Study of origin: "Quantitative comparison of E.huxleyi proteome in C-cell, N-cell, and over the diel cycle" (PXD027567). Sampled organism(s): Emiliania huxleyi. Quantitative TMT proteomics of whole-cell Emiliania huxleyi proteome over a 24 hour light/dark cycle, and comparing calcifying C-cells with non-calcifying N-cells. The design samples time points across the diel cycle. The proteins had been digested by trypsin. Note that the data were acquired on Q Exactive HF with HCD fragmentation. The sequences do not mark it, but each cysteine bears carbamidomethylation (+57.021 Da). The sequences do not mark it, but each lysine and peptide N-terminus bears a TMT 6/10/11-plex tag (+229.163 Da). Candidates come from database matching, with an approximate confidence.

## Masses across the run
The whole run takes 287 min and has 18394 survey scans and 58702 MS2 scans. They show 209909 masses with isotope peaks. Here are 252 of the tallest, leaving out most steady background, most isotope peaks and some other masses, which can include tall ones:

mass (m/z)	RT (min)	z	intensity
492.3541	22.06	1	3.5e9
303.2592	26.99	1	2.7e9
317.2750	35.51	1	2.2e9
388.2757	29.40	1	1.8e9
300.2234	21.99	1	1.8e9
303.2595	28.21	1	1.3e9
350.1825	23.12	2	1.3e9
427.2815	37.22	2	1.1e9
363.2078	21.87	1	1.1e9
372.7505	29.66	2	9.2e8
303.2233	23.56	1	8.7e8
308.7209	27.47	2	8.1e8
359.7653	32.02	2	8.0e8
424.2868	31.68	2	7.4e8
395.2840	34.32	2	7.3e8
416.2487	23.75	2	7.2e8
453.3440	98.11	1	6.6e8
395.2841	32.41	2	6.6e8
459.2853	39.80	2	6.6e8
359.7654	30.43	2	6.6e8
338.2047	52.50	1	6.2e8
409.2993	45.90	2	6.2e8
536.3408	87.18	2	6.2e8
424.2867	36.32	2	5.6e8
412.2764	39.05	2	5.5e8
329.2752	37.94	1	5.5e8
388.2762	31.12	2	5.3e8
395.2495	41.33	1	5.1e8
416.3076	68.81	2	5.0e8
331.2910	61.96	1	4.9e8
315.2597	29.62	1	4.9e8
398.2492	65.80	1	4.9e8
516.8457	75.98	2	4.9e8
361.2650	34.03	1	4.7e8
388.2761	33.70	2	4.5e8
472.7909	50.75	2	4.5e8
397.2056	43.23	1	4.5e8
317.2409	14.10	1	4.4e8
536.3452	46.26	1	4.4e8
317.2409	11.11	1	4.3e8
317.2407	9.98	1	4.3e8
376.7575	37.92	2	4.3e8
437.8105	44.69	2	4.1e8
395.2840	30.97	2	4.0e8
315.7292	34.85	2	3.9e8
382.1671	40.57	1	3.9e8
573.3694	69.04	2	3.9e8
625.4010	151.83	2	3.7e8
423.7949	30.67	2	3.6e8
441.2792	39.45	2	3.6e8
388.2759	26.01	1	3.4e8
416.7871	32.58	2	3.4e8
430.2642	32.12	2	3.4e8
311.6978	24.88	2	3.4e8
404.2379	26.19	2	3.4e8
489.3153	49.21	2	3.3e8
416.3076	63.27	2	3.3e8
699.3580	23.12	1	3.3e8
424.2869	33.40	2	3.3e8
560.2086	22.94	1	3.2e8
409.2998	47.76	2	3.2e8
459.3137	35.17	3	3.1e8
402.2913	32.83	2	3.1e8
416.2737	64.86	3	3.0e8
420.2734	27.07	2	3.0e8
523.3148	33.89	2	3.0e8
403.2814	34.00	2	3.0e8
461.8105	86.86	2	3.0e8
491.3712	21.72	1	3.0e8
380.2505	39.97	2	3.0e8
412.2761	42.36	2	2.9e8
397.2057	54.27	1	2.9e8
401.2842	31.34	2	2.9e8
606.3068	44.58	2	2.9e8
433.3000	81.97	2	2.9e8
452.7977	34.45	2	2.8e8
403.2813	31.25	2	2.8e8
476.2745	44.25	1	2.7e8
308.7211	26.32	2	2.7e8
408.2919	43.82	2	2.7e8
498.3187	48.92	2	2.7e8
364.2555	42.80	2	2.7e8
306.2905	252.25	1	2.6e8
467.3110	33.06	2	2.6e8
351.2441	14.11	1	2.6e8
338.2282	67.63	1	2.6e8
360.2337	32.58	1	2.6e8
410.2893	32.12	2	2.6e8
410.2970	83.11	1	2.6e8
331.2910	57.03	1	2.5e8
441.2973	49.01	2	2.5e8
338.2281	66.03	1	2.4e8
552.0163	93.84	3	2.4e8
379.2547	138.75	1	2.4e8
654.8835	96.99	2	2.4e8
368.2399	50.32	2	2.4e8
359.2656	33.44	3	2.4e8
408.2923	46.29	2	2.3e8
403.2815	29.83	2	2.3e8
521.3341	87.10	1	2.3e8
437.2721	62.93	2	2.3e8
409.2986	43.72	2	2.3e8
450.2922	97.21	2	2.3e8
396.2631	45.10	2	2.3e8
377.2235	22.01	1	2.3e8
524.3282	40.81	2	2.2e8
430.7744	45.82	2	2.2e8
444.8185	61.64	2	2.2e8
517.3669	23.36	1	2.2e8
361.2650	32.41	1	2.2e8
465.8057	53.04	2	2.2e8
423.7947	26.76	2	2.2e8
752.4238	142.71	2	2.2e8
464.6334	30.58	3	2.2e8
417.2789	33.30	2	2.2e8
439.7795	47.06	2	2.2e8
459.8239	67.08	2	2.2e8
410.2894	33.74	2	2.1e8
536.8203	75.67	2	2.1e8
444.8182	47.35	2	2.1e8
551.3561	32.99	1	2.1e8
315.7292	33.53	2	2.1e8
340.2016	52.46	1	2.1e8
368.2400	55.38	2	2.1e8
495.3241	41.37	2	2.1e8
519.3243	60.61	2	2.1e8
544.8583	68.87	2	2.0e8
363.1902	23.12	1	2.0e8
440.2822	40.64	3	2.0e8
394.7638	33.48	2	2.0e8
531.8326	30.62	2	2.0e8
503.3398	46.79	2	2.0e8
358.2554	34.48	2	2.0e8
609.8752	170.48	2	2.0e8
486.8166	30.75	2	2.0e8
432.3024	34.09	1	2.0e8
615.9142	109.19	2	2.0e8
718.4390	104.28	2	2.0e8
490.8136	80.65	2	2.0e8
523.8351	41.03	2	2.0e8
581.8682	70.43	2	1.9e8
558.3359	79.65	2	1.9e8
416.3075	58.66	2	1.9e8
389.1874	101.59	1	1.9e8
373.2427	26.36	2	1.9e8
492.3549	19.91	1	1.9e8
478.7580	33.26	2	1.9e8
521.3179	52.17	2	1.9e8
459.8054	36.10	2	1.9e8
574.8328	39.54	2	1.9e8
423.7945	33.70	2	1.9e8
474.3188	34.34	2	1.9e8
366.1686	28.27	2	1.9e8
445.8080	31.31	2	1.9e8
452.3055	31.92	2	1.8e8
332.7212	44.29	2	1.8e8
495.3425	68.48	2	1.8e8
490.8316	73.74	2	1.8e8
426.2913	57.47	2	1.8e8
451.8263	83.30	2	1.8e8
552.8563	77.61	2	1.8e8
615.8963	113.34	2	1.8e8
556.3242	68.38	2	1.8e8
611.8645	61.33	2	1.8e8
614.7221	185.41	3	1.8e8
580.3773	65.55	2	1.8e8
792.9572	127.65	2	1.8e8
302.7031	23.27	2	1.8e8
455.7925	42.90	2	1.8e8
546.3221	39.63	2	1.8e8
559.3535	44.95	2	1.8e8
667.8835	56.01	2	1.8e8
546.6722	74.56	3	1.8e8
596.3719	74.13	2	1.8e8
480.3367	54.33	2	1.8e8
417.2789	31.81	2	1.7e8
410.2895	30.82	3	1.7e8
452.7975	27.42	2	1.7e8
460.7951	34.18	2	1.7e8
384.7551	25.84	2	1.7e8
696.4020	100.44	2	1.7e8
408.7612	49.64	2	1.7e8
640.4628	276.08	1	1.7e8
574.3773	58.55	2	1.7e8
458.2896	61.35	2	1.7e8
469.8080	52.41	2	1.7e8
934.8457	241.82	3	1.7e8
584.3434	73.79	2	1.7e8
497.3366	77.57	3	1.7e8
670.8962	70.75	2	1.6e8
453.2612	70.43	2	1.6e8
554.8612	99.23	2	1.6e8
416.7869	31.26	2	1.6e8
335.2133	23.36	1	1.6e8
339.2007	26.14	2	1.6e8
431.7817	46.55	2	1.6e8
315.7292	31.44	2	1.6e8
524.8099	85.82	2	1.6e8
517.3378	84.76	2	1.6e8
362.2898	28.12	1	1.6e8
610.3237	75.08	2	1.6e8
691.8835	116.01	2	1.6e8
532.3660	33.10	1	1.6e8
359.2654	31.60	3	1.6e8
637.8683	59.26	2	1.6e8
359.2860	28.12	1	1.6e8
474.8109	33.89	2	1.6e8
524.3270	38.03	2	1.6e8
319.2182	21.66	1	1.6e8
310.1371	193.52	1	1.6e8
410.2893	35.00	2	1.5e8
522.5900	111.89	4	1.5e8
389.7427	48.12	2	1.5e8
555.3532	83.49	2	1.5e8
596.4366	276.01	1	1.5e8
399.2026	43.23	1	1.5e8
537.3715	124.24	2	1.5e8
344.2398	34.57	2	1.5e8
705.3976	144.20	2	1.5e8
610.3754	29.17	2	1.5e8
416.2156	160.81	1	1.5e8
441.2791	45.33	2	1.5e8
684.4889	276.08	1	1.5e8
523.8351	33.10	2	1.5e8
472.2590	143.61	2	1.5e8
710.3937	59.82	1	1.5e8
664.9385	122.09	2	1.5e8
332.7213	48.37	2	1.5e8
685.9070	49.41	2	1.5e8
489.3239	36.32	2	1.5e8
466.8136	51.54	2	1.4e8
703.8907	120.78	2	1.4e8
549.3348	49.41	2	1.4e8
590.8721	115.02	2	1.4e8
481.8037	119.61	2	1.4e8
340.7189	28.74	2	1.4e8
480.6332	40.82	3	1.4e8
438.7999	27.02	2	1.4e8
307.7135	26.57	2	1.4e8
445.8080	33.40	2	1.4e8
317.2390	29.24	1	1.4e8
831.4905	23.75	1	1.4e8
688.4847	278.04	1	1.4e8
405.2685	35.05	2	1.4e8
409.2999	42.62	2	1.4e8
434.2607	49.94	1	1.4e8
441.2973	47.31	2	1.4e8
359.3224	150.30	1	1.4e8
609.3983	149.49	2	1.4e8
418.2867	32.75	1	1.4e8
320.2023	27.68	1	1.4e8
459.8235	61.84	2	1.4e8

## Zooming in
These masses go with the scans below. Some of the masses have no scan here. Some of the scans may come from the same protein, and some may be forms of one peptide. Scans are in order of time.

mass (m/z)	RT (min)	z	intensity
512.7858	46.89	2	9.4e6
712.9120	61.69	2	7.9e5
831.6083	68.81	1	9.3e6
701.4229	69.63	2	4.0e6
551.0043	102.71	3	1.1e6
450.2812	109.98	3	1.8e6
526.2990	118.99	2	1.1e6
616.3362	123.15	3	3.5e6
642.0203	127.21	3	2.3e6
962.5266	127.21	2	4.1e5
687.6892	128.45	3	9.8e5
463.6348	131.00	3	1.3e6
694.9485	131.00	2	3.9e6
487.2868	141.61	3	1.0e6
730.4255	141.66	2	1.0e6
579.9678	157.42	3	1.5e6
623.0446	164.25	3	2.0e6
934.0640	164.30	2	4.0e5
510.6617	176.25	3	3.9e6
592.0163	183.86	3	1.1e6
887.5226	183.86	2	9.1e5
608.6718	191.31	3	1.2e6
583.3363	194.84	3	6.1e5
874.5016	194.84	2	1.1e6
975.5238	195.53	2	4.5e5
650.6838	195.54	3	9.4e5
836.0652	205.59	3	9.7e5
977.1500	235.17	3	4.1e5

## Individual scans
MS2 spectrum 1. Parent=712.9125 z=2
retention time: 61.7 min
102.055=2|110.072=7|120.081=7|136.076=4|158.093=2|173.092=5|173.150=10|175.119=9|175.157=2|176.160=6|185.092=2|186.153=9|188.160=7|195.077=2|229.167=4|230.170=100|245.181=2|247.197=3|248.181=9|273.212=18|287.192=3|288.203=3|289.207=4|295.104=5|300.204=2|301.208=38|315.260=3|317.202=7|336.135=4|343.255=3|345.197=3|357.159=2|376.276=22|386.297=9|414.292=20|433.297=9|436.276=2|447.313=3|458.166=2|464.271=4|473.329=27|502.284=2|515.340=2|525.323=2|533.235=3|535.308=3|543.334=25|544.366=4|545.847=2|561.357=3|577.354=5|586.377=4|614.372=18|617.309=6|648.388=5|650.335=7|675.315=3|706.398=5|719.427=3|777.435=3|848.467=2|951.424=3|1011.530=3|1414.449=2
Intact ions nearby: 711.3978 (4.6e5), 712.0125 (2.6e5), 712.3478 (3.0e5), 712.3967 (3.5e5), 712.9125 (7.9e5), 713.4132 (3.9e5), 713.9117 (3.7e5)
Assigned peaks: 102.06 -> Imm-E | 136.08 -> Imm-Y | 230.17 -> tag ion | 273.21 -> a1 | 301.21 -> b1 | 376.28 -> y1 | 386.30 -> a2 | 414.29 -> b2 | 433.30 -> y2 | 561.36 -> y3 | 577.35 -> b3 | 648.39 -> y4 | 706.40 -> b4 | 719.43 -> y5 | 777.44 -> b5 | 848.47 -> y6 | 1011.53 -> y7
Candidate peptides:
  AIYEASQGK [99%]
Source protein: tRNA (Uracil-5-)-methyltransferase (EHUX00137_LOCUS43339, A0A7S3X3K8)

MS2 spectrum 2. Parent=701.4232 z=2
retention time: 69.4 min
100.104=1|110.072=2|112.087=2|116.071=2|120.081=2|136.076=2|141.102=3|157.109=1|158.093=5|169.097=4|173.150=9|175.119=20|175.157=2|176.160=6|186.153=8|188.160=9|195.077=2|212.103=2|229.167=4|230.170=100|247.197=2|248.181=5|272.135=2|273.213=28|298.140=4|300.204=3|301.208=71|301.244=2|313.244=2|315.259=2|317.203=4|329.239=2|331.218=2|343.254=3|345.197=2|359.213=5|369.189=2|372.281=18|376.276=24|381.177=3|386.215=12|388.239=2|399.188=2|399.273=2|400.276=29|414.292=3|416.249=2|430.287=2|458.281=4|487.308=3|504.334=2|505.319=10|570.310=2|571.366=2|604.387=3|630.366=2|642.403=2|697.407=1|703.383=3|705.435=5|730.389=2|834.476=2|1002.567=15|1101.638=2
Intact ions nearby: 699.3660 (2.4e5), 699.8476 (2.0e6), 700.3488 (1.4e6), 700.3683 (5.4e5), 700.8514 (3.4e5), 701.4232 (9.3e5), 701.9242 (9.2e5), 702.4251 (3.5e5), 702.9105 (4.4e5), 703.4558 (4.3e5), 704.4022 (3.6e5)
Assigned peaks: 141.10 -> int PA-CO | 169.10 -> int PA | 230.17 -> tag ion | 273.21 -> a1 | 298.14 -> int PAE | 301.21 -> b1 | 372.28 -> a2 | 376.28 -> y1 | 399.19 -> int PAET | 400.28 -> b2 | 487.31 -> y2-H2O | 505.32 -> y2 | 604.39 -> y3 | 697.41 -> b5 | 705.44 -> y4 | 834.48 -> y5 | 1002.57 -> y7 | 1101.64 -> y8
Candidate peptides:
  AVPAETVEK [99%]
Source protein: Thioredoxin domain-containing protein (EMIHUDRAFT_119128, R1DZB4)

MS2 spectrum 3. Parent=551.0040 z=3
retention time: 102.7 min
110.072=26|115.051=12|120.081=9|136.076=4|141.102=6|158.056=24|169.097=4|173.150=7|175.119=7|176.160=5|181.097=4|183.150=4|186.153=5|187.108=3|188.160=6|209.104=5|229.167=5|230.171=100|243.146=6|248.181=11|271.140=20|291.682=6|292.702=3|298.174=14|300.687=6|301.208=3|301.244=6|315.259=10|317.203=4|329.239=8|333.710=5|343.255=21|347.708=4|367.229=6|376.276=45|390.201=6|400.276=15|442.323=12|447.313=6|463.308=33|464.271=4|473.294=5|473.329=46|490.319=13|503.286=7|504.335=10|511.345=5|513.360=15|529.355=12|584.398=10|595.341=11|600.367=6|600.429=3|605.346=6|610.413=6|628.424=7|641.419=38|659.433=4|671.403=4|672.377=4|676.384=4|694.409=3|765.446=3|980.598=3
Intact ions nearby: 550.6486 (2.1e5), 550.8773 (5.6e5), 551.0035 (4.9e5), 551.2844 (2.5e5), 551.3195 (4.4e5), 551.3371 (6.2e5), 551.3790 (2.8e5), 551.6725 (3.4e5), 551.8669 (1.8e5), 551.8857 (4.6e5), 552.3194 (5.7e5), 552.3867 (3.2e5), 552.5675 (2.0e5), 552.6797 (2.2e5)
Assigned peaks: 110.07 -> Imm-H | 230.17 -> tag ion | 291.68 -> y3-H2O++ | 300.69 -> y3++ | 301.24 -> a1 | 329.24 -> b1 | 376.28 -> y1 | 400.28 -> b2 | 463.31 -> y2 | 513.36 -> b3 | 584.40 -> b4 | 600.37 -> y3 | 641.42 -> b5 | 671.40 -> y4 | 980.60 -> b8
Candidate peptides:
  VALAGPLEAHSK [99%]
Source protein: Thioredoxin domain-containing protein (EMIHUDRAFT_119128, R1DZB4)

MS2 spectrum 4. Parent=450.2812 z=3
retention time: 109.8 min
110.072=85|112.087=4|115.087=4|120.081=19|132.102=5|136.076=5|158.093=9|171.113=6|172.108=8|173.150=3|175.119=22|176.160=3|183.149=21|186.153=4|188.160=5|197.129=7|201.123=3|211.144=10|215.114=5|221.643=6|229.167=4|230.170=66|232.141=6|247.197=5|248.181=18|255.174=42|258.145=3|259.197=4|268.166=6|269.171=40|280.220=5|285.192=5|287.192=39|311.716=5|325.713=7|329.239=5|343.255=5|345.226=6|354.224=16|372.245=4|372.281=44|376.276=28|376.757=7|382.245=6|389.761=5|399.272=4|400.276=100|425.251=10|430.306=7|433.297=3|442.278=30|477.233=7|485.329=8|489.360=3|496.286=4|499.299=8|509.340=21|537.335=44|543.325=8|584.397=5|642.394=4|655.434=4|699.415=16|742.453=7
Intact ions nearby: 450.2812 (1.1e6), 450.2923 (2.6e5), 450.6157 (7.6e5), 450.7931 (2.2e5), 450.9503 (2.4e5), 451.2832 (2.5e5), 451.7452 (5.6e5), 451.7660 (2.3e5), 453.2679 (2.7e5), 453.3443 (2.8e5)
Assigned peaks: 110.07 -> Imm-H | 112.09 -> Imm-R-NH3 | 158.09 -> y1-NH3 | 171.11 -> int LG | 175.12 -> y1 | 183.15 -> int PL-CO | 201.12 -> int VT | 211.14 -> int PL | 215.11 -> y2-NH3 | 221.64 -> y4++ | 230.17 -> tag ion | 232.14 -> y2 | 258.15 -> int GVT | 259.20 -> a1 | 268.17 -> int PLG | 269.17 -> b3++ | 287.19 -> b1 | 325.71 -> b4++ | 345.23 -> y3 | 354.22 -> b5++ | 372.28 -> a2 | 400.28 -> b2 | 425.25 -> y4-NH3 | 442.28 -> y4 | 509.34 -> a3 | 537.34 -> b3 | 543.33 -> y5 | 642.39 -> y6 | 699.42 -> y7
Candidate peptides:
  GLHLGVTPLGR [99%]
Source protein: Thioredoxin domain-containing protein (EMIHUDRAFT_119128, R1DZB4)

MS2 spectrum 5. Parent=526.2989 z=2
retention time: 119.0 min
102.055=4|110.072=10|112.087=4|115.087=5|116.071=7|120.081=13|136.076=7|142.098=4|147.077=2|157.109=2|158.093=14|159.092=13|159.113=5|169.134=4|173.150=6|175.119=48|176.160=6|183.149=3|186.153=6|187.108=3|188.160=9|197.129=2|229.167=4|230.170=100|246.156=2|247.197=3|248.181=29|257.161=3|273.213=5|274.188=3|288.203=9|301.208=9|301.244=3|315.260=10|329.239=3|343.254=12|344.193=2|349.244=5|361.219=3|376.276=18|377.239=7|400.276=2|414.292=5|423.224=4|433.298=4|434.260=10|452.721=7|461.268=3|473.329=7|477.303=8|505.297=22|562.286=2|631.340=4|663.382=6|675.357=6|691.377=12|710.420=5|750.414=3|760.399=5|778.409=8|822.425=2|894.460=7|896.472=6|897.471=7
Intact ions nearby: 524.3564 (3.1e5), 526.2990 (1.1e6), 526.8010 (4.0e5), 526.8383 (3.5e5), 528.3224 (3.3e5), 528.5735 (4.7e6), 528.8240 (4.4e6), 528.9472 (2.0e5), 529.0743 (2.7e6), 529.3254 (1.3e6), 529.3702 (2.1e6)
Assigned peaks: 112.09 -> Imm-R-NH3 | 120.08 -> Imm-F | 157.11 -> y1-H2O | 158.09 -> y1-NH3 | 159.09 -> Imm-W | 175.12 -> y1 | 230.17 -> tag ion | 257.16 -> y2-NH3 | 274.19 -> y2 | 344.19 -> y3-NH3 | 349.24 -> a1 | 361.22 -> y3 | 377.24 -> b1 | 434.26 -> b2 | 477.30 -> a3 | 505.30 -> b3 | 663.38 -> a4 | 675.36 -> y6 | 691.38 -> b4 | 750.41 -> a5 | 760.40 -> b5-H2O | 778.41 -> b5
Candidate peptides:
  FGAWSVR [99%]
Source protein: N-acetyltransferase domain-containing protein (EMIHUDRAFT_414417, R1FSM7)

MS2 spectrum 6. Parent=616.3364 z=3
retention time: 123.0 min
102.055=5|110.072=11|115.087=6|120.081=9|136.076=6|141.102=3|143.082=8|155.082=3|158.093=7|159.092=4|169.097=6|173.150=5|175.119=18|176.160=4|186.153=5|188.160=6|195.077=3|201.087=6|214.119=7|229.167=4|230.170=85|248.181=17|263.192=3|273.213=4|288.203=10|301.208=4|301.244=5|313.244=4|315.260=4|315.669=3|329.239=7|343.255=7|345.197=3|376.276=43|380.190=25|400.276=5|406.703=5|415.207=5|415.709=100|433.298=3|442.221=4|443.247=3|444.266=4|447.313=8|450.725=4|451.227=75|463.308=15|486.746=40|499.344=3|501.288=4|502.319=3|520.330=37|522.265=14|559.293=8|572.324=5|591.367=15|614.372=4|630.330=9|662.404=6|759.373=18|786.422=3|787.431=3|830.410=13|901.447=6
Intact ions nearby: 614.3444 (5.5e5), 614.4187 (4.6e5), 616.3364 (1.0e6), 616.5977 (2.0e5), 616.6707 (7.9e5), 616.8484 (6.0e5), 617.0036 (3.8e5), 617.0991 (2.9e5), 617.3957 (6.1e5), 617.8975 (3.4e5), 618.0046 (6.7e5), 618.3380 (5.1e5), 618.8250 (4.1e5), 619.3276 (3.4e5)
Assigned peaks: 102.06 -> Imm-E | 214.12 -> int AAA | 230.17 -> tag ion | 376.28 -> y1 | 463.31 -> y2 | 502.32 -> y3-H2O | 520.33 -> y3 | 559.29 -> b3 | 591.37 -> y4 | 630.33 -> b4 | 662.40 -> y5 | 759.37 -> b5 | 830.41 -> b6 | 901.45 -> b7
Candidate peptides:
  EAEAEAAAAAAAAGSK [98%]
Source protein: Thioredoxin domain-containing protein (EMIHUDRAFT_119128, R1DZB4)

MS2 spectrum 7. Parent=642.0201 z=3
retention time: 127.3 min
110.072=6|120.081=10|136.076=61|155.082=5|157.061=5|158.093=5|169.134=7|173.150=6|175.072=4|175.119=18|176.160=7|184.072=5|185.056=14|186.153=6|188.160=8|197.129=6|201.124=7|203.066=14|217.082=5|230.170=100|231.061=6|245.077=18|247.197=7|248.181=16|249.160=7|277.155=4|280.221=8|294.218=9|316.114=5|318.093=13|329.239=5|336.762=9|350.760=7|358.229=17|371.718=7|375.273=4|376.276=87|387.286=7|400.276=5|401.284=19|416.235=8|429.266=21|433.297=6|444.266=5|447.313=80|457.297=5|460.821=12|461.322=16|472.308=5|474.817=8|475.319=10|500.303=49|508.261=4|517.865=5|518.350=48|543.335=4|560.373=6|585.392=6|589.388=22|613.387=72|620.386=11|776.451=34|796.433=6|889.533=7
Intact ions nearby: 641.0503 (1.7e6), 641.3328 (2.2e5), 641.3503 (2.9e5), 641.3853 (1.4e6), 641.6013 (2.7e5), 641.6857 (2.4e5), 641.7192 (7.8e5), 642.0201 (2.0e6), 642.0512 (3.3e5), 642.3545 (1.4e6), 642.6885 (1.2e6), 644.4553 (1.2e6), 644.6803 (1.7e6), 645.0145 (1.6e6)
Assigned peaks: 136.08 -> Imm-Y | 175.07 -> int SD-CO | 185.06 -> int SD-H2O | 201.12 -> int LS | 203.07 -> int SD | 217.08 -> int DE-CO | 230.17 -> tag ion | 231.06 -> int DD | 245.08 -> int DE | 249.16 -> int LY-CO | 277.16 -> int LY | 316.11 -> int DEA | 318.09 -> int SDD | 358.23 -> b1 | 376.28 -> y1 | 429.27 -> b2 | 447.31 -> y2 | 472.31 -> a3 | 500.30 -> b3 | 518.35 -> y3 | 585.39 -> a4 | 589.39 -> y4 | 613.39 -> b4 | 776.45 -> b5 | 889.53 -> b6
Candidate peptides:
  QAALYLSDDEAAAK [99%]
Source protein: Thioredoxin domain-containing protein (EMIHUDRAFT_119128, R1DZB4)

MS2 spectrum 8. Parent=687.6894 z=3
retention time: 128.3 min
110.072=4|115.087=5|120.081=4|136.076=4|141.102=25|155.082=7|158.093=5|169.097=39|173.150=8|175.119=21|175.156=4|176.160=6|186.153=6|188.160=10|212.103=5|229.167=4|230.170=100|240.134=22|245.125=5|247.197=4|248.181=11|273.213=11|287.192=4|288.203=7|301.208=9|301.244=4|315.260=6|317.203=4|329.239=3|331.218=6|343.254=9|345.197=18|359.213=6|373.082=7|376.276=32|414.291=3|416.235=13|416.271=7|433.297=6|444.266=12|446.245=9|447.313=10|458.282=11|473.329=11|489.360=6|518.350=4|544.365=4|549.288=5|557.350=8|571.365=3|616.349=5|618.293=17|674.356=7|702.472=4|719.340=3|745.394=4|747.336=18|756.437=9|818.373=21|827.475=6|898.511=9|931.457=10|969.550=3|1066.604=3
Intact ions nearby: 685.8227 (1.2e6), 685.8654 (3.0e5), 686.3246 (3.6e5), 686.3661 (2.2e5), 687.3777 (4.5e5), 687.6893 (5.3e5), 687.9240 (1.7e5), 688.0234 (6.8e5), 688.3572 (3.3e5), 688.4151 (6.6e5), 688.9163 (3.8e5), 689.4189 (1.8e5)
Assigned peaks: 158.09 -> y1-NH3 | 175.12 -> y1 | 230.17 -> tag ion | 287.19 -> b1 | 288.20 -> y2 | 416.24 -> b2 | 618.29 -> b4 | 719.34 -> a5 | 747.34 -> b5 | 756.44 -> y7-CH4SO | 818.37 -> b6 | 827.48 -> y8-CH4SO | 898.51 -> y9-CH4SO | 931.46 -> b7 | 969.55 -> y10-CH4SO | 1066.60 -> y11-CH4SO
Candidate peptides:
  GESDEALPAAAGSM(ox)QLLR [99%]
Source protein: Thioredoxin domain-containing protein (EMIHUDRAFT_119128, R1DZB4)

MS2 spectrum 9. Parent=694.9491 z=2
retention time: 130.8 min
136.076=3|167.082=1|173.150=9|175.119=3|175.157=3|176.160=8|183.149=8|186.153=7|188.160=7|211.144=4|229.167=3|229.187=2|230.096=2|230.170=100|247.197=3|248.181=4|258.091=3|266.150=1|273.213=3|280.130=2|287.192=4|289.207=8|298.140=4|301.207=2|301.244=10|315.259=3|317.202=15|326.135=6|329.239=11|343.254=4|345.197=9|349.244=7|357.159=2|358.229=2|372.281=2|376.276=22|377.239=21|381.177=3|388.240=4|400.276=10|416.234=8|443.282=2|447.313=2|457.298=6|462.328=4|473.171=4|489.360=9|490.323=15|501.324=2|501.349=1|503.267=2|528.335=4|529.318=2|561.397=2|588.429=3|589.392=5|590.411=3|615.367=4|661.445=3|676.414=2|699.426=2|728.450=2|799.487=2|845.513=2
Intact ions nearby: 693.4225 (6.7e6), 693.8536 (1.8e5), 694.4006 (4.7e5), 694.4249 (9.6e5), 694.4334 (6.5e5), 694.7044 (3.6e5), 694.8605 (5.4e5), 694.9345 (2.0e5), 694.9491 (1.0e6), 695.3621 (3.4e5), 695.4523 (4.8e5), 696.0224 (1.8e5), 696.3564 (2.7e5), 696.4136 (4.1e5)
Assigned peaks: 230.17 -> tag ion | 301.24 -> a1 | 329.24 -> b1 | 372.28 -> a2 | 376.28 -> y1 | 400.28 -> b2 | 457.30 -> b3 | 489.36 -> y2 | 528.34 -> b4 | 590.41 -> y3 | 615.37 -> b5 | 661.45 -> y4 | 728.45 -> b6 | 799.49 -> b7
Candidate peptides:
  VAGASLATLK [99%]
Source protein: Phosphoribosylformylglycinamidine synthase (EMIHUDRAFT_470643, R1DZT7)

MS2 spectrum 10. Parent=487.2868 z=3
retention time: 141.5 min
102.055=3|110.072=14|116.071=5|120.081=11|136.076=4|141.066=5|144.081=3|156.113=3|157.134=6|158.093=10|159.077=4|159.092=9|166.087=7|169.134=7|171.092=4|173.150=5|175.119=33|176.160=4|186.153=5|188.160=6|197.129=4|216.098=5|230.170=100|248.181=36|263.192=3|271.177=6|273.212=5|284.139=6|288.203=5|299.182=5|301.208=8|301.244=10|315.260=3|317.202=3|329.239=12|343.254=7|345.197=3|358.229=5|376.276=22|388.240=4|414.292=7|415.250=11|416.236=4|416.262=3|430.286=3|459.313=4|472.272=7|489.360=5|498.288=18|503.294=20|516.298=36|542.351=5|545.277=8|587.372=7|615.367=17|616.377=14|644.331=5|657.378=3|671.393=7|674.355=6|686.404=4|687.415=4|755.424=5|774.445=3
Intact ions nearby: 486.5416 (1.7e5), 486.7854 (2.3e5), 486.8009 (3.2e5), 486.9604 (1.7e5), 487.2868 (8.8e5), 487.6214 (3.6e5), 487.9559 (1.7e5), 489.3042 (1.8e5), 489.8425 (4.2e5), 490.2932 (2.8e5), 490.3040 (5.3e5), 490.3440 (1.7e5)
Assigned peaks: 158.09 -> y1-NH3 | 175.12 -> y1 | 216.10 -> int GGT | 230.17 -> tag ion | 271.18 -> y2-NH3 | 273.21 -> a1 | 288.20 -> y2 | 301.21 -> b1 | 358.23 -> b2 | 415.25 -> b3 | 416.26 -> y3 | 498.29 -> b4-H2O | 503.29 -> y4 | 516.30 -> b4 | 587.37 -> a5 | 615.37 -> b5 | 616.38 -> y5 | 686.40 -> b6 | 687.42 -> y6 | 755.42 -> b7-H2O | 774.45 -> y7
Candidate peptides:
  AGGTVASALSQLR [99%]
Source protein: Thioredoxin domain-containing protein (EMIHUDRAFT_119128, R1DZB4)

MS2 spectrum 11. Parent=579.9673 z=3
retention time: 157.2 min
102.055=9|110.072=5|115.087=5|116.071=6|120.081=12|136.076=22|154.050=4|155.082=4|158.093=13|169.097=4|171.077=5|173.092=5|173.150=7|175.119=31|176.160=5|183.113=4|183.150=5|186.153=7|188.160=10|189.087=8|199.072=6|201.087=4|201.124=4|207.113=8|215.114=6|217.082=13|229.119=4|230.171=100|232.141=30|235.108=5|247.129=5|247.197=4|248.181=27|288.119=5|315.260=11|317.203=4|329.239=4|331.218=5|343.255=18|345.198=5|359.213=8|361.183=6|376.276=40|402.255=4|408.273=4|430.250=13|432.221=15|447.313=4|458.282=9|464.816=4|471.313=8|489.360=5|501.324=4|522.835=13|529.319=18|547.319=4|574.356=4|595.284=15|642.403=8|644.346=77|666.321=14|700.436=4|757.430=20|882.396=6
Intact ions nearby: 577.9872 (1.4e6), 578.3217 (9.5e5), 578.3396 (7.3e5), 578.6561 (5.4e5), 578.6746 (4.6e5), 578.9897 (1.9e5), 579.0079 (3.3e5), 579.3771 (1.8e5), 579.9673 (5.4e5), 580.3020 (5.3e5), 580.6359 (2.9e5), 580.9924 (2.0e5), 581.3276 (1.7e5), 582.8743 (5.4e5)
Assigned peaks: 102.06 -> Imm-E | 136.08 -> Imm-Y | 158.09 -> y1-NH3 | 173.09 -> int EA-CO | 175.12 -> y1 | 189.09 -> int SE-CO | 199.07 -> int SE-H2O | 201.09 -> int EA | 201.12 -> int DL-CO | 207.11 -> int AY-CO | 215.11 -> y2-NH3 | 217.08 -> int SE | 229.12 -> int DL | 230.17 -> tag ion | 232.14 -> y2 | 235.11 -> int AY | 288.12 -> int SEA | 331.22 -> a1 | 359.21 -> b1 | 361.18 -> y3 | 402.26 -> a2 | 430.25 -> b2 | 432.22 -> y4 | 501.32 -> a3 | 529.32 -> b3 | 595.28 -> y5 | 644.35 -> b4 | 666.32 -> y6 | 757.43 -> b5 | 882.40 -> y8
Candidate peptides:
  EAVDLVSEAYAEGR [99%]
Source protein: Thioredoxin domain-containing protein (EMIHUDRAFT_119128, R1DZB4)

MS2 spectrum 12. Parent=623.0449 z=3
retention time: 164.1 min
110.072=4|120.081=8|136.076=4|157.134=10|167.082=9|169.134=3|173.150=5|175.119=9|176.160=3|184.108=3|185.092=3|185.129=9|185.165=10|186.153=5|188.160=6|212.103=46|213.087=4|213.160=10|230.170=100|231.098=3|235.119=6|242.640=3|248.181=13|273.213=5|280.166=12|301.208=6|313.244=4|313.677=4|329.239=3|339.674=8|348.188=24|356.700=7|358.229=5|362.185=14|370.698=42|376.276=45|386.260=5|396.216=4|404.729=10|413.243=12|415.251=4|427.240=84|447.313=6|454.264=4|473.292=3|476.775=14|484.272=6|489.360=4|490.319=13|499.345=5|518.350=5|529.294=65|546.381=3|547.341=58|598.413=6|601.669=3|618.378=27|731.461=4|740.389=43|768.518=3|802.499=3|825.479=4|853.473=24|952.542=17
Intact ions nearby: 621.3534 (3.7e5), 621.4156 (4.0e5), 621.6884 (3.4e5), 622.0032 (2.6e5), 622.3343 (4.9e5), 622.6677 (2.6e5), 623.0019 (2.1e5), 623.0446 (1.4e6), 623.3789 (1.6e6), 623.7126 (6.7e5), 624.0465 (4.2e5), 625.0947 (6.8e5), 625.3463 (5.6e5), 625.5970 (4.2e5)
Assigned peaks: 230.17 -> tag ion | 358.23 -> b1 | 376.28 -> y1 | 415.25 -> b2 | 473.29 -> y2-NH3 | 490.32 -> y2 | 529.29 -> b3 | 547.34 -> y3 | 618.38 -> y4 | 731.46 -> y5 | 740.39 -> b5 | 802.50 -> y6 | 825.48 -> a6 | 853.47 -> b6 | 952.54 -> b7
Candidate peptides:
  QGNPNIVIALAGNK [99%]
Source protein: GTP-binding protein (Rab5b-2, R1BU11)

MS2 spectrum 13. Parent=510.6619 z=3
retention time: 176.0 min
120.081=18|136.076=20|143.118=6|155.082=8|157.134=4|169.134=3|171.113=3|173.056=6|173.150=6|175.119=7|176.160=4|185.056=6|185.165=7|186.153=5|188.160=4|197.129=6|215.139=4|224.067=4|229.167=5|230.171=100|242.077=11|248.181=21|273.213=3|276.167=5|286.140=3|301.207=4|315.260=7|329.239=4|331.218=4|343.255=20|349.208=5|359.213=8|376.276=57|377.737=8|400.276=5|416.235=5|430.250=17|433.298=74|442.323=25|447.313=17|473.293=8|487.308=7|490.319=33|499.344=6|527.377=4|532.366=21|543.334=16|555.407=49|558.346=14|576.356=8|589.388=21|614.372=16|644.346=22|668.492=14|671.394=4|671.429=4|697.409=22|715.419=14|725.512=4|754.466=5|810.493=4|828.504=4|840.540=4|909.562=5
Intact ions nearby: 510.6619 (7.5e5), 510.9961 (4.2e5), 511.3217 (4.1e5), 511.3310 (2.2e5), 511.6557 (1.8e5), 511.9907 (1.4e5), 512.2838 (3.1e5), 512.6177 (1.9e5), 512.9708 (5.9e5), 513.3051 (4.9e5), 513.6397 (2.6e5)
Assigned peaks: 230.17 -> tag ion | 286.14 -> int LGD | 315.26 -> a1 | 343.26 -> b1 | 376.28 -> y1 | 433.30 -> y2 | 442.32 -> b2 | 532.37 -> y3 | 555.41 -> b3 | 668.49 -> b4 | 725.51 -> b5 | 840.54 -> b6 | 909.56 -> b7-H2O
Candidate peptides:
  LVLLGDSAVGK [99%]
Source protein: GTP-binding protein (Rab5b-2, R1BU11)
Another precursor seems to contribute: EALATLIVNK, charge 3, m/z 510.66; its peaks: 430.25 -> b2 | 490.32 -> y2 | 543.33 -> b3 | 589.39 -> y3 | 614.37 -> b4 | 715.42 -> b5 | 828.50 -> b6

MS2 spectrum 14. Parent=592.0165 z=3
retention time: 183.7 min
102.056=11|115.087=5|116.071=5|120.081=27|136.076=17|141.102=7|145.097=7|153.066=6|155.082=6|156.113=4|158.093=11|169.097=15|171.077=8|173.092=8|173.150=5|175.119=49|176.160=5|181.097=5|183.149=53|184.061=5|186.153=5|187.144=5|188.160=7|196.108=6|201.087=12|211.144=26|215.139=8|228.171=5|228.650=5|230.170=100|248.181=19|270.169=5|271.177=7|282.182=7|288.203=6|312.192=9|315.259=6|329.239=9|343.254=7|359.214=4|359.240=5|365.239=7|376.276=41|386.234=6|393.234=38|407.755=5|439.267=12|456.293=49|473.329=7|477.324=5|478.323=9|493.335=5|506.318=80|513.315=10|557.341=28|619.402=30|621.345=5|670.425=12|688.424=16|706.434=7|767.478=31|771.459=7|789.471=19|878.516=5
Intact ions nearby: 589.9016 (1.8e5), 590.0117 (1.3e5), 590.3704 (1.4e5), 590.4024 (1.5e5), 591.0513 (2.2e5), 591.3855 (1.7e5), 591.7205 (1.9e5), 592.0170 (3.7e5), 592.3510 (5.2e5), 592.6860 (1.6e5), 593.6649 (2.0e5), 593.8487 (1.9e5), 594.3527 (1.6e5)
Assigned peaks: 102.06 -> Imm-E | 136.08 -> Imm-Y | 141.10 -> int PA-CO | 145.10 -> int TA-CO | 155.08 -> int TA-H2O | 158.09 -> y1-NH3 | 169.10 -> int PA | 173.09 -> int TA | 175.12 -> y1 | 183.15 -> int PL-CO | 187.14 -> int LT-CO | 201.09 -> int AE | 211.14 -> int PL | 215.14 -> int LT | 228.65 -> y4++ | 230.17 -> tag ion | 270.17 -> y5-H2O++ | 271.18 -> y2-NH3 | 282.18 -> int PAL | 288.20 -> y2 | 312.19 -> int PLT | 359.24 -> y3 | 365.24 -> a1 | 393.23 -> b1 | 439.27 -> y4-NH3 | 456.29 -> y4 | 478.32 -> a2 | 506.32 -> b2 | 557.34 -> y5 | 619.40 -> b3 | 670.43 -> y6 | 688.42 -> b4-H2O | 706.43 -> b4 | 767.48 -> y7 | 789.47 -> b5-H2O | 878.52 -> b6
Candidate peptides:
  YLISTAEPLTPALR [99%]
Source protein: Phosphoribosylformylglycinamidine synthase (EMIHUDRAFT_470643, R1DZT7)

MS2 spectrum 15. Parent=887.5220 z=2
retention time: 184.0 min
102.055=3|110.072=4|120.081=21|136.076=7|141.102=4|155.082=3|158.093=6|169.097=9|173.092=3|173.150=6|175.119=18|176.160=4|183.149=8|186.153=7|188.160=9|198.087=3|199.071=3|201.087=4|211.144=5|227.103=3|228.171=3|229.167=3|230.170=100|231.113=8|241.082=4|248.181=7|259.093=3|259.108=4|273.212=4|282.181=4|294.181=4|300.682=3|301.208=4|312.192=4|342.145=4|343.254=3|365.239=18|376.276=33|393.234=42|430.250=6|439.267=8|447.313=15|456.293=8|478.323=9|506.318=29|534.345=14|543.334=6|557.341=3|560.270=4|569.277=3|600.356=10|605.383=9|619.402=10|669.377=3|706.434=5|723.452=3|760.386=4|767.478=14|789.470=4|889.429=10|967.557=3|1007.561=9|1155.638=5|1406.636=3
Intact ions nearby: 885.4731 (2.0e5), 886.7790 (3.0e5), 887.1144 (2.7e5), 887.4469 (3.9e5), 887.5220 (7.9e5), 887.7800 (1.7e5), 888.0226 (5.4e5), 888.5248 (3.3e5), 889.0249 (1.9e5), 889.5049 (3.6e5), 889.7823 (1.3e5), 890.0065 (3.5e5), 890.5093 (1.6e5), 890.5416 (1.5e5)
The same neutral mass as scan 14, in a different charge state and at about the same time. The peaks in common include scan 14's b1, b2, b3, b4, y1, y4, y5 and y7.
Assigned peaks: 102.06 -> Imm-E | 136.08 -> Imm-Y | 158.09 -> y1-NH3 | 175.12 -> y1 | 230.17 -> tag ion | 282.18 -> int PAL | 294.18 -> int PLT-H2O | 312.19 -> int PLT | 365.24 -> a1 | 393.23 -> b1 | 439.27 -> y4-NH3 | 456.29 -> y4 | 478.32 -> a2 | 506.32 -> b2 | 557.34 -> y5 | 619.40 -> b3 | 706.43 -> b4 | 767.48 -> y7 | 789.47 -> b5-H2O | 967.56 -> y9 | 1007.56 -> b7 | 1155.64 -> y11
Candidate peptides:
  YLISTAEPLTPALR [99%]
Source protein: Phosphoribosylformylglycinamidine synthase (EMIHUDRAFT_470643, R1DZT7)
Another precursor seems to contribute: AELGCEFTAVGSAEELCASAK, charge 3, m/z 886.78; its peaks: 376.28 -> y1 | 430.25 -> b2 | 447.31 -> y2 | 534.35 -> y3 | 543.33 -> b3 | 600.36 -> b4 | 605.38 -> y4 | 760.39 -> b5 | 889.43 -> b6

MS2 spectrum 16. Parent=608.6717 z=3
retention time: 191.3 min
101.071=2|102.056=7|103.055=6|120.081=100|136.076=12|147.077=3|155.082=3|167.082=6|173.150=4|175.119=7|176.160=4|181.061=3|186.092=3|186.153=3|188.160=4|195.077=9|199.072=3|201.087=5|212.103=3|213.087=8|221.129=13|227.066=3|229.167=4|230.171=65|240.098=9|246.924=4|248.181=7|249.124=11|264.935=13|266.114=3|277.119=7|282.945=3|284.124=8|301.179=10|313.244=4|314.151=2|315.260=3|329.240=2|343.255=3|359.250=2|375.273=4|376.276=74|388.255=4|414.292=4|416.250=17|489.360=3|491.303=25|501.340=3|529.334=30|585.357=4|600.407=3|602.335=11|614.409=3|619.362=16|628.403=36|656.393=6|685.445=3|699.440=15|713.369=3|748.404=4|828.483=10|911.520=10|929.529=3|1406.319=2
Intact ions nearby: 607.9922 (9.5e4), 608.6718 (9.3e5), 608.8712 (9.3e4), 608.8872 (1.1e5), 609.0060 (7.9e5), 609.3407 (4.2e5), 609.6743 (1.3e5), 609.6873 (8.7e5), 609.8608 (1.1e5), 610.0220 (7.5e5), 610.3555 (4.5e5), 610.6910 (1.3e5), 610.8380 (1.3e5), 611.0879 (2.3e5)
Assigned peaks: 101.07 -> Imm-Q | 102.06 -> Imm-E | 120.08 -> Imm-F | 201.09 -> int AE | 221.13 -> int TF-CO | 230.17 -> tag ion | 249.12 -> int TF | 277.12 -> int FE | 301.18 -> y3-H2O++ | 359.25 -> y1-NH3 | 376.28 -> y1 | 388.26 -> a1 | 416.25 -> b1 | 491.30 -> y2 | 501.34 -> a2 | 529.33 -> b2 | 600.41 -> a3 | 602.34 -> y3-NH3 | 619.36 -> y3 | 628.40 -> b3 | 699.44 -> b4 | 748.40 -> y4 | 828.48 -> b5 | 911.52 -> b6-H2O | 929.53 -> b6
Candidate peptides:
  WLVAETFEQDK [99%]
Source protein: Phosphoribosylformylglycinamidine synthase (EMIHUDRAFT_470643, R1DZT7)

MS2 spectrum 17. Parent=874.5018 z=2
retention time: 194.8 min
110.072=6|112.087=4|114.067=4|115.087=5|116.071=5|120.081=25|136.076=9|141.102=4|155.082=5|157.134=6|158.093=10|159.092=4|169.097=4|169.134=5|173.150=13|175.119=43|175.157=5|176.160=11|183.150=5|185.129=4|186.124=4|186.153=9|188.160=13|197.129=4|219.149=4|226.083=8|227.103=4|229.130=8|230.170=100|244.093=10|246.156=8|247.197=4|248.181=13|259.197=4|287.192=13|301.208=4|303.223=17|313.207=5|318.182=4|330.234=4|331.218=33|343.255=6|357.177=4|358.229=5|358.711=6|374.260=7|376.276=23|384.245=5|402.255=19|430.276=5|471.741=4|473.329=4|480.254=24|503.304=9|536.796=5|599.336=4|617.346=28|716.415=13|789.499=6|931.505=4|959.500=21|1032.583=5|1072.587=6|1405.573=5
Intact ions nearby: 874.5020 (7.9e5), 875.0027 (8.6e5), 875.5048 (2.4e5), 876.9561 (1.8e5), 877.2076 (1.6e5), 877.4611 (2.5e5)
Assigned peaks: 112.09 -> Imm-R-NH3 | 120.08 -> Imm-F | 157.13 -> int AI-CO | 158.09 -> y1-NH3 | 175.12 -> y1 | 185.13 -> int AI | 226.08 -> int NE-H2O | 229.13 -> y2-NH3 | 230.17 -> tag ion | 244.09 -> int NE | 246.16 -> y2 | 303.22 -> a1 | 318.18 -> int FVA | 331.22 -> b1 | 357.18 -> int NEL | 374.26 -> a2 | 384.25 -> b2-H2O | 402.26 -> b2 | 430.28 -> y4 | 503.30 -> b3 | 599.34 -> b4-H2O | 617.35 -> b4 | 716.42 -> b5 | 789.50 -> y7 | 931.51 -> a7 | 959.50 -> b7 | 1032.58 -> y9 | 1072.59 -> b8
Candidate peptides:
  TATNVNELFVAIAR [99%]
Source protein: GTP-binding protein (Rab5b-2, R1BU11)

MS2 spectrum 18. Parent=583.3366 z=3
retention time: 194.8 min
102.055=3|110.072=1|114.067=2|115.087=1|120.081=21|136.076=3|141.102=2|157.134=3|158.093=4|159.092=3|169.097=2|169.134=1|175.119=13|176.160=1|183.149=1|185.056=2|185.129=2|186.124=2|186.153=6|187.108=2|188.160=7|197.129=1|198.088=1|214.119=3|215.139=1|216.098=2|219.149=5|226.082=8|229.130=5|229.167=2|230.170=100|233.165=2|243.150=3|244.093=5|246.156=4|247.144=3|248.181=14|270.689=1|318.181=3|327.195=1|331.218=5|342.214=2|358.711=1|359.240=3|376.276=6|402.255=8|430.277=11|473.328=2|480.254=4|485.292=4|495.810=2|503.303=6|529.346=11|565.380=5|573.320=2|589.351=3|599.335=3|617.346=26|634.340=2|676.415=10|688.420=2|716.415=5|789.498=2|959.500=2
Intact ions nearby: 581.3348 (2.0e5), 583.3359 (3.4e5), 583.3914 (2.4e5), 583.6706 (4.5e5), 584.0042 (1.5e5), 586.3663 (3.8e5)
The same neutral mass as scan 17, in a different charge state and at about the same time. Recurring here: that scan's b3, b4, b5, b7, y1, y2, y4 and y7.
Assigned peaks: 102.06 -> Imm-E | 120.08 -> Imm-F | 158.09 -> y1-NH3 | 175.12 -> y1 | 229.13 -> y2-NH3 | 230.17 -> tag ion | 246.16 -> y2 | 318.18 -> int FVA | 331.22 -> b1 | 342.21 -> y3-NH3 | 359.24 -> y3 | 402.26 -> b2 | 430.28 -> y4 | 485.29 -> b3-H2O | 503.30 -> b3 | 529.35 -> y5 | 589.35 -> a4 | 599.34 -> b4-H2O | 617.35 -> b4 | 676.42 -> y6 | 688.42 -> a5 | 716.42 -> b5 | 789.50 -> y7 | 959.50 -> b7
Candidate peptides:
  TATNVNELFVAIAR [99%]
Source protein: GTP-binding protein (Rab5b-2, R1BU11)

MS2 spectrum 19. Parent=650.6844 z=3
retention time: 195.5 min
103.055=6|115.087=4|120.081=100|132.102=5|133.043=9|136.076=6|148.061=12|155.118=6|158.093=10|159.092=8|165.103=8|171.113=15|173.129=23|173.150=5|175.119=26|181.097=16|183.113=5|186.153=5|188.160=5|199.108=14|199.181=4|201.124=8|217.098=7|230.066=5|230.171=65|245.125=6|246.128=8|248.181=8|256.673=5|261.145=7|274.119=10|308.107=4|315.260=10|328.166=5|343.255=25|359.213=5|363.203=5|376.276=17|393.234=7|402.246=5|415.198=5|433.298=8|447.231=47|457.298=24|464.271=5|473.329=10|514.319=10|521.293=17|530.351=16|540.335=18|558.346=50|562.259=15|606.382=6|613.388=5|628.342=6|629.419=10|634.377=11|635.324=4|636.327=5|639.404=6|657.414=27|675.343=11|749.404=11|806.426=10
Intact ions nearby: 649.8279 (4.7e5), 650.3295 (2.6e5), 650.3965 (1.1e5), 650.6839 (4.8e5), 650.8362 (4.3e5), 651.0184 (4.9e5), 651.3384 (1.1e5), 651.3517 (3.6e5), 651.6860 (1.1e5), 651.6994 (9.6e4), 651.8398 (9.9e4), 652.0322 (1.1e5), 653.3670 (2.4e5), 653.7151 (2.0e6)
Assigned peaks: 120.08 -> Imm-F | 133.04 -> Imm-C(cam) | 158.09 -> y1-NH3 | 171.11 -> int PT-CO | 173.13 -> int TV-CO | 175.12 -> y1 | 181.10 -> int PT-H2O | 183.11 -> int TV-H2O | 199.11 -> int PT | 201.12 -> int TV | 230.17 -> tag ion | 245.13 -> y2-NH3 | 308.11 -> int FC | 315.26 -> a1 | 343.26 -> b1 | 447.23 -> y4 | 457.30 -> b2 | 530.35 -> a3 | 540.34 -> b3-H2O | 558.35 -> b3 | 562.26 -> y5 | 629.42 -> a4 | 639.40 -> b4-H2O | 657.41 -> b4 | 675.34 -> y6
Candidate peptides:
  LNTVPTFCLLDGQSR [98%]
Source protein: Thioredoxin domain-containing protein (EMIHUDRAFT_119128, R1DZB4)

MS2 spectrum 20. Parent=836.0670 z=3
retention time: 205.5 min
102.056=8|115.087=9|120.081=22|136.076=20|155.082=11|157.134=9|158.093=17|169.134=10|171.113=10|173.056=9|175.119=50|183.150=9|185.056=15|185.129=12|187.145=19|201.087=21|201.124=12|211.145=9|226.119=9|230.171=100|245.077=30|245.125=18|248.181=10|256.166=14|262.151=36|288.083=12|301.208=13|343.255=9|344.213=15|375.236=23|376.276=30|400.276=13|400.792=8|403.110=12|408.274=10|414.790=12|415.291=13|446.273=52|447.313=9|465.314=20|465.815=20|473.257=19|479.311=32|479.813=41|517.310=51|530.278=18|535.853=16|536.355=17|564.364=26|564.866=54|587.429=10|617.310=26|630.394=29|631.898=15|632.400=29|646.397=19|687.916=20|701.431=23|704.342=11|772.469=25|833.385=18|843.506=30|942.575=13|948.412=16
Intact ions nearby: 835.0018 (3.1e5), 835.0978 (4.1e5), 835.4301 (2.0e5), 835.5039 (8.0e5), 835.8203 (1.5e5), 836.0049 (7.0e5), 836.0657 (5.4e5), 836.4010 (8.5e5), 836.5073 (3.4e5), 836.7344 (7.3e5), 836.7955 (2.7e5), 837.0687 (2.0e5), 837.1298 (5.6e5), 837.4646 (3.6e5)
Assigned peaks: 102.06 -> Imm-E | 158.09 -> y1-NH3 | 175.12 -> y1 | 230.17 -> tag ion | 245.13 -> y2-NH3 | 256.17 -> int AAL | 262.15 -> y2 | 288.08 -> int DGD | 344.21 -> b1 | 375.24 -> y3 | 403.11 -> int DGDD | 446.27 -> y4 | 473.26 -> b2 | 517.31 -> y5 | 530.28 -> b3 | 617.31 -> b4 | 630.39 -> y6 | 701.43 -> y7 | 704.34 -> b5 | 772.47 -> y8 | 833.39 -> b6 | 843.51 -> y9 | 942.58 -> y10 | 948.41 -> b7
Candidate peptides:
  NEGSSEDGDDEAEVAAALAALSR [99%]
Source protein: Thioredoxin domain-containing protein (EMIHUDRAFT_119128, R1DZB4)

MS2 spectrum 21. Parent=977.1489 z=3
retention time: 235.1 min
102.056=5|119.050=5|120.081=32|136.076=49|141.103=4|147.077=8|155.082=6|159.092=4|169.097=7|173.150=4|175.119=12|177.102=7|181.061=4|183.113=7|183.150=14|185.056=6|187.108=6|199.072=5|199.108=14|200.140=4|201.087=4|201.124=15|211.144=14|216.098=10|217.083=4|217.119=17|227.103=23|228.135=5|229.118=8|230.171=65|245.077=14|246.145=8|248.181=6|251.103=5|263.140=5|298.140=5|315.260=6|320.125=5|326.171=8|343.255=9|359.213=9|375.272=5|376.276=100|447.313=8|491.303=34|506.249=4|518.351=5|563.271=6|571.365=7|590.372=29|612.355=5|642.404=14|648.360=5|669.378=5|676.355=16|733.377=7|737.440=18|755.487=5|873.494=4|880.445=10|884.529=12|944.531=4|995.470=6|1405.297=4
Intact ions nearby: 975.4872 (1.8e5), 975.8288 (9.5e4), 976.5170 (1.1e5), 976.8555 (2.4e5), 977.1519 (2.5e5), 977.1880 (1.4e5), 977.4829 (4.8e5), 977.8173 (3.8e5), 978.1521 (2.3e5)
Assigned peaks: 102.06 -> Imm-E | 120.08 -> Imm-F | 136.08 -> Imm-Y | 200.14 -> int NL-CO | 201.09 -> int EA | 201.12 -> int DL-CO | 216.10 -> int TN | 217.08 -> int DE-CO | 228.14 -> int NL | 229.12 -> int DL | 230.17 -> tag ion | 245.08 -> int DE | 320.13 -> int GFD | 359.21 -> b1 | 376.28 -> y1 | 491.30 -> y2 | 506.25 -> b2 | 563.27 -> b3 | 590.37 -> y3 | 612.36 -> b4-CH4SO | 648.36 -> a4 | 669.38 -> b5-CH4SO | 676.36 -> b4 | 733.38 -> b5 | 737.44 -> y4 | 880.45 -> b6 | 995.47 -> b7
Candidate peptides:
  EM(ox)GLGFDEADLDYYTNLFVDK [99%]
Source protein: Phosphoribosylformylglycinamidine synthase (EMIHUDRAFT_470643, R1DZT7)

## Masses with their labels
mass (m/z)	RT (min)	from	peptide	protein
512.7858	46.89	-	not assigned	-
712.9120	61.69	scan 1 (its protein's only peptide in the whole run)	AIYEASQGK	tRNA (Uracil-5-)-methyltransferase (A0A7S3X3K8) (rests on one peptide)
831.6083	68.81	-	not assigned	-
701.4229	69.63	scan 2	AVPAETVEK	Thioredoxin domain-containing protein (R1DZB4)
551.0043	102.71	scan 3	VALAGPLEAHSK	Thioredoxin domain-containing protein (R1DZB4)
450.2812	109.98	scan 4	GLHLGVTPLGR	Thioredoxin domain-containing protein (R1DZB4)
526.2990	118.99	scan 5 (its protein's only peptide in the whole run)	FGAWSVR	N-acetyltransferase domain-containing protein (R1FSM7) (rests on one peptide)
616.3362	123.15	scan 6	EAEAEAAAAAAAAGSK	Thioredoxin domain-containing protein (R1DZB4)
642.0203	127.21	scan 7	QAALYLSDDEAAAK	Thioredoxin domain-containing protein (R1DZB4)
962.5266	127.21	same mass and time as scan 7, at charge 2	QAALYLSDDEAAAK	Thioredoxin domain-containing protein (R1DZB4)
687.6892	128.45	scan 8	GESDEALPAAAGSM(ox)QLLR	Thioredoxin domain-containing protein (R1DZB4)
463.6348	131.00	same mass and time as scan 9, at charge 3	VAGASLATLK	Phosphoribosylformylglycinamidine synthase (R1DZT7)
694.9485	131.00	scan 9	VAGASLATLK	Phosphoribosylformylglycinamidine synthase (R1DZT7)
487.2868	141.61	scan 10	AGGTVASALSQLR	Thioredoxin domain-containing protein (R1DZB4)
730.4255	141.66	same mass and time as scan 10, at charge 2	AGGTVASALSQLR	Thioredoxin domain-containing protein (R1DZB4)
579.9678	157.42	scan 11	EAVDLVSEAYAEGR	Thioredoxin domain-containing protein (R1DZB4)
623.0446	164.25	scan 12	QGNPNIVIALAGNK	Rab5b-2
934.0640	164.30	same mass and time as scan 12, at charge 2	QGNPNIVIALAGNK	Rab5b-2
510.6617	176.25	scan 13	LVLLGDSAVGK	Rab5b-2
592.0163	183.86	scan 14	YLISTAEPLTPALR	Phosphoribosylformylglycinamidine synthase (R1DZT7)
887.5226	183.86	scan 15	YLISTAEPLTPALR	Phosphoribosylformylglycinamidine synthase (R1DZT7)
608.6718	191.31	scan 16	WLVAETFEQDK	Phosphoribosylformylglycinamidine synthase (R1DZT7)
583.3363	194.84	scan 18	TATNVNELFVAIAR	Rab5b-2
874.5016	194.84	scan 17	TATNVNELFVAIAR	Rab5b-2
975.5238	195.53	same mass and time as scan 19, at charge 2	LNTVPTFCLLDGQSR	Thioredoxin domain-containing protein (R1DZB4)
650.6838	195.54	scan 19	LNTVPTFCLLDGQSR	Thioredoxin domain-containing protein (R1DZB4)
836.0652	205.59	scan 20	NEGSSEDGDDEAEVAAALAALSR	Thioredoxin domain-containing protein (R1DZB4)
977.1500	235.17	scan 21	EM(ox)GLGFDEADLDYYTNLFVDK	Phosphoribosylformylglycinamidine synthase (R1DZT7)

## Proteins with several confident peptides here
- Scans 2, 3, 4, 6, 7, 8, 10, 11, 19 and 20: 10 peptides of Thioredoxin domain-containing protein (EMIHUDRAFT_119128, R1DZB4). These scans cover residues 41-79, 138-169, 174-182, 194-218, 244-258, 297-307 and 431-444 of its 481 residues.
- Scans 9, 14, 15, 16 and 21: 4 peptides of Phosphoribosylformylglycinamidine synthase (EMIHUDRAFT_470643, R1DZT7). These scans cover residues 37-46, 90-100, 157-170 and 222-242 of its 291 residues.
- Scans 12, 13, 17 and 18: 3 peptides of GTP-binding protein (Rab5b-2, R1BU11). These scans cover residues 17-27, 115-128 and 160-173 of its 207 residues.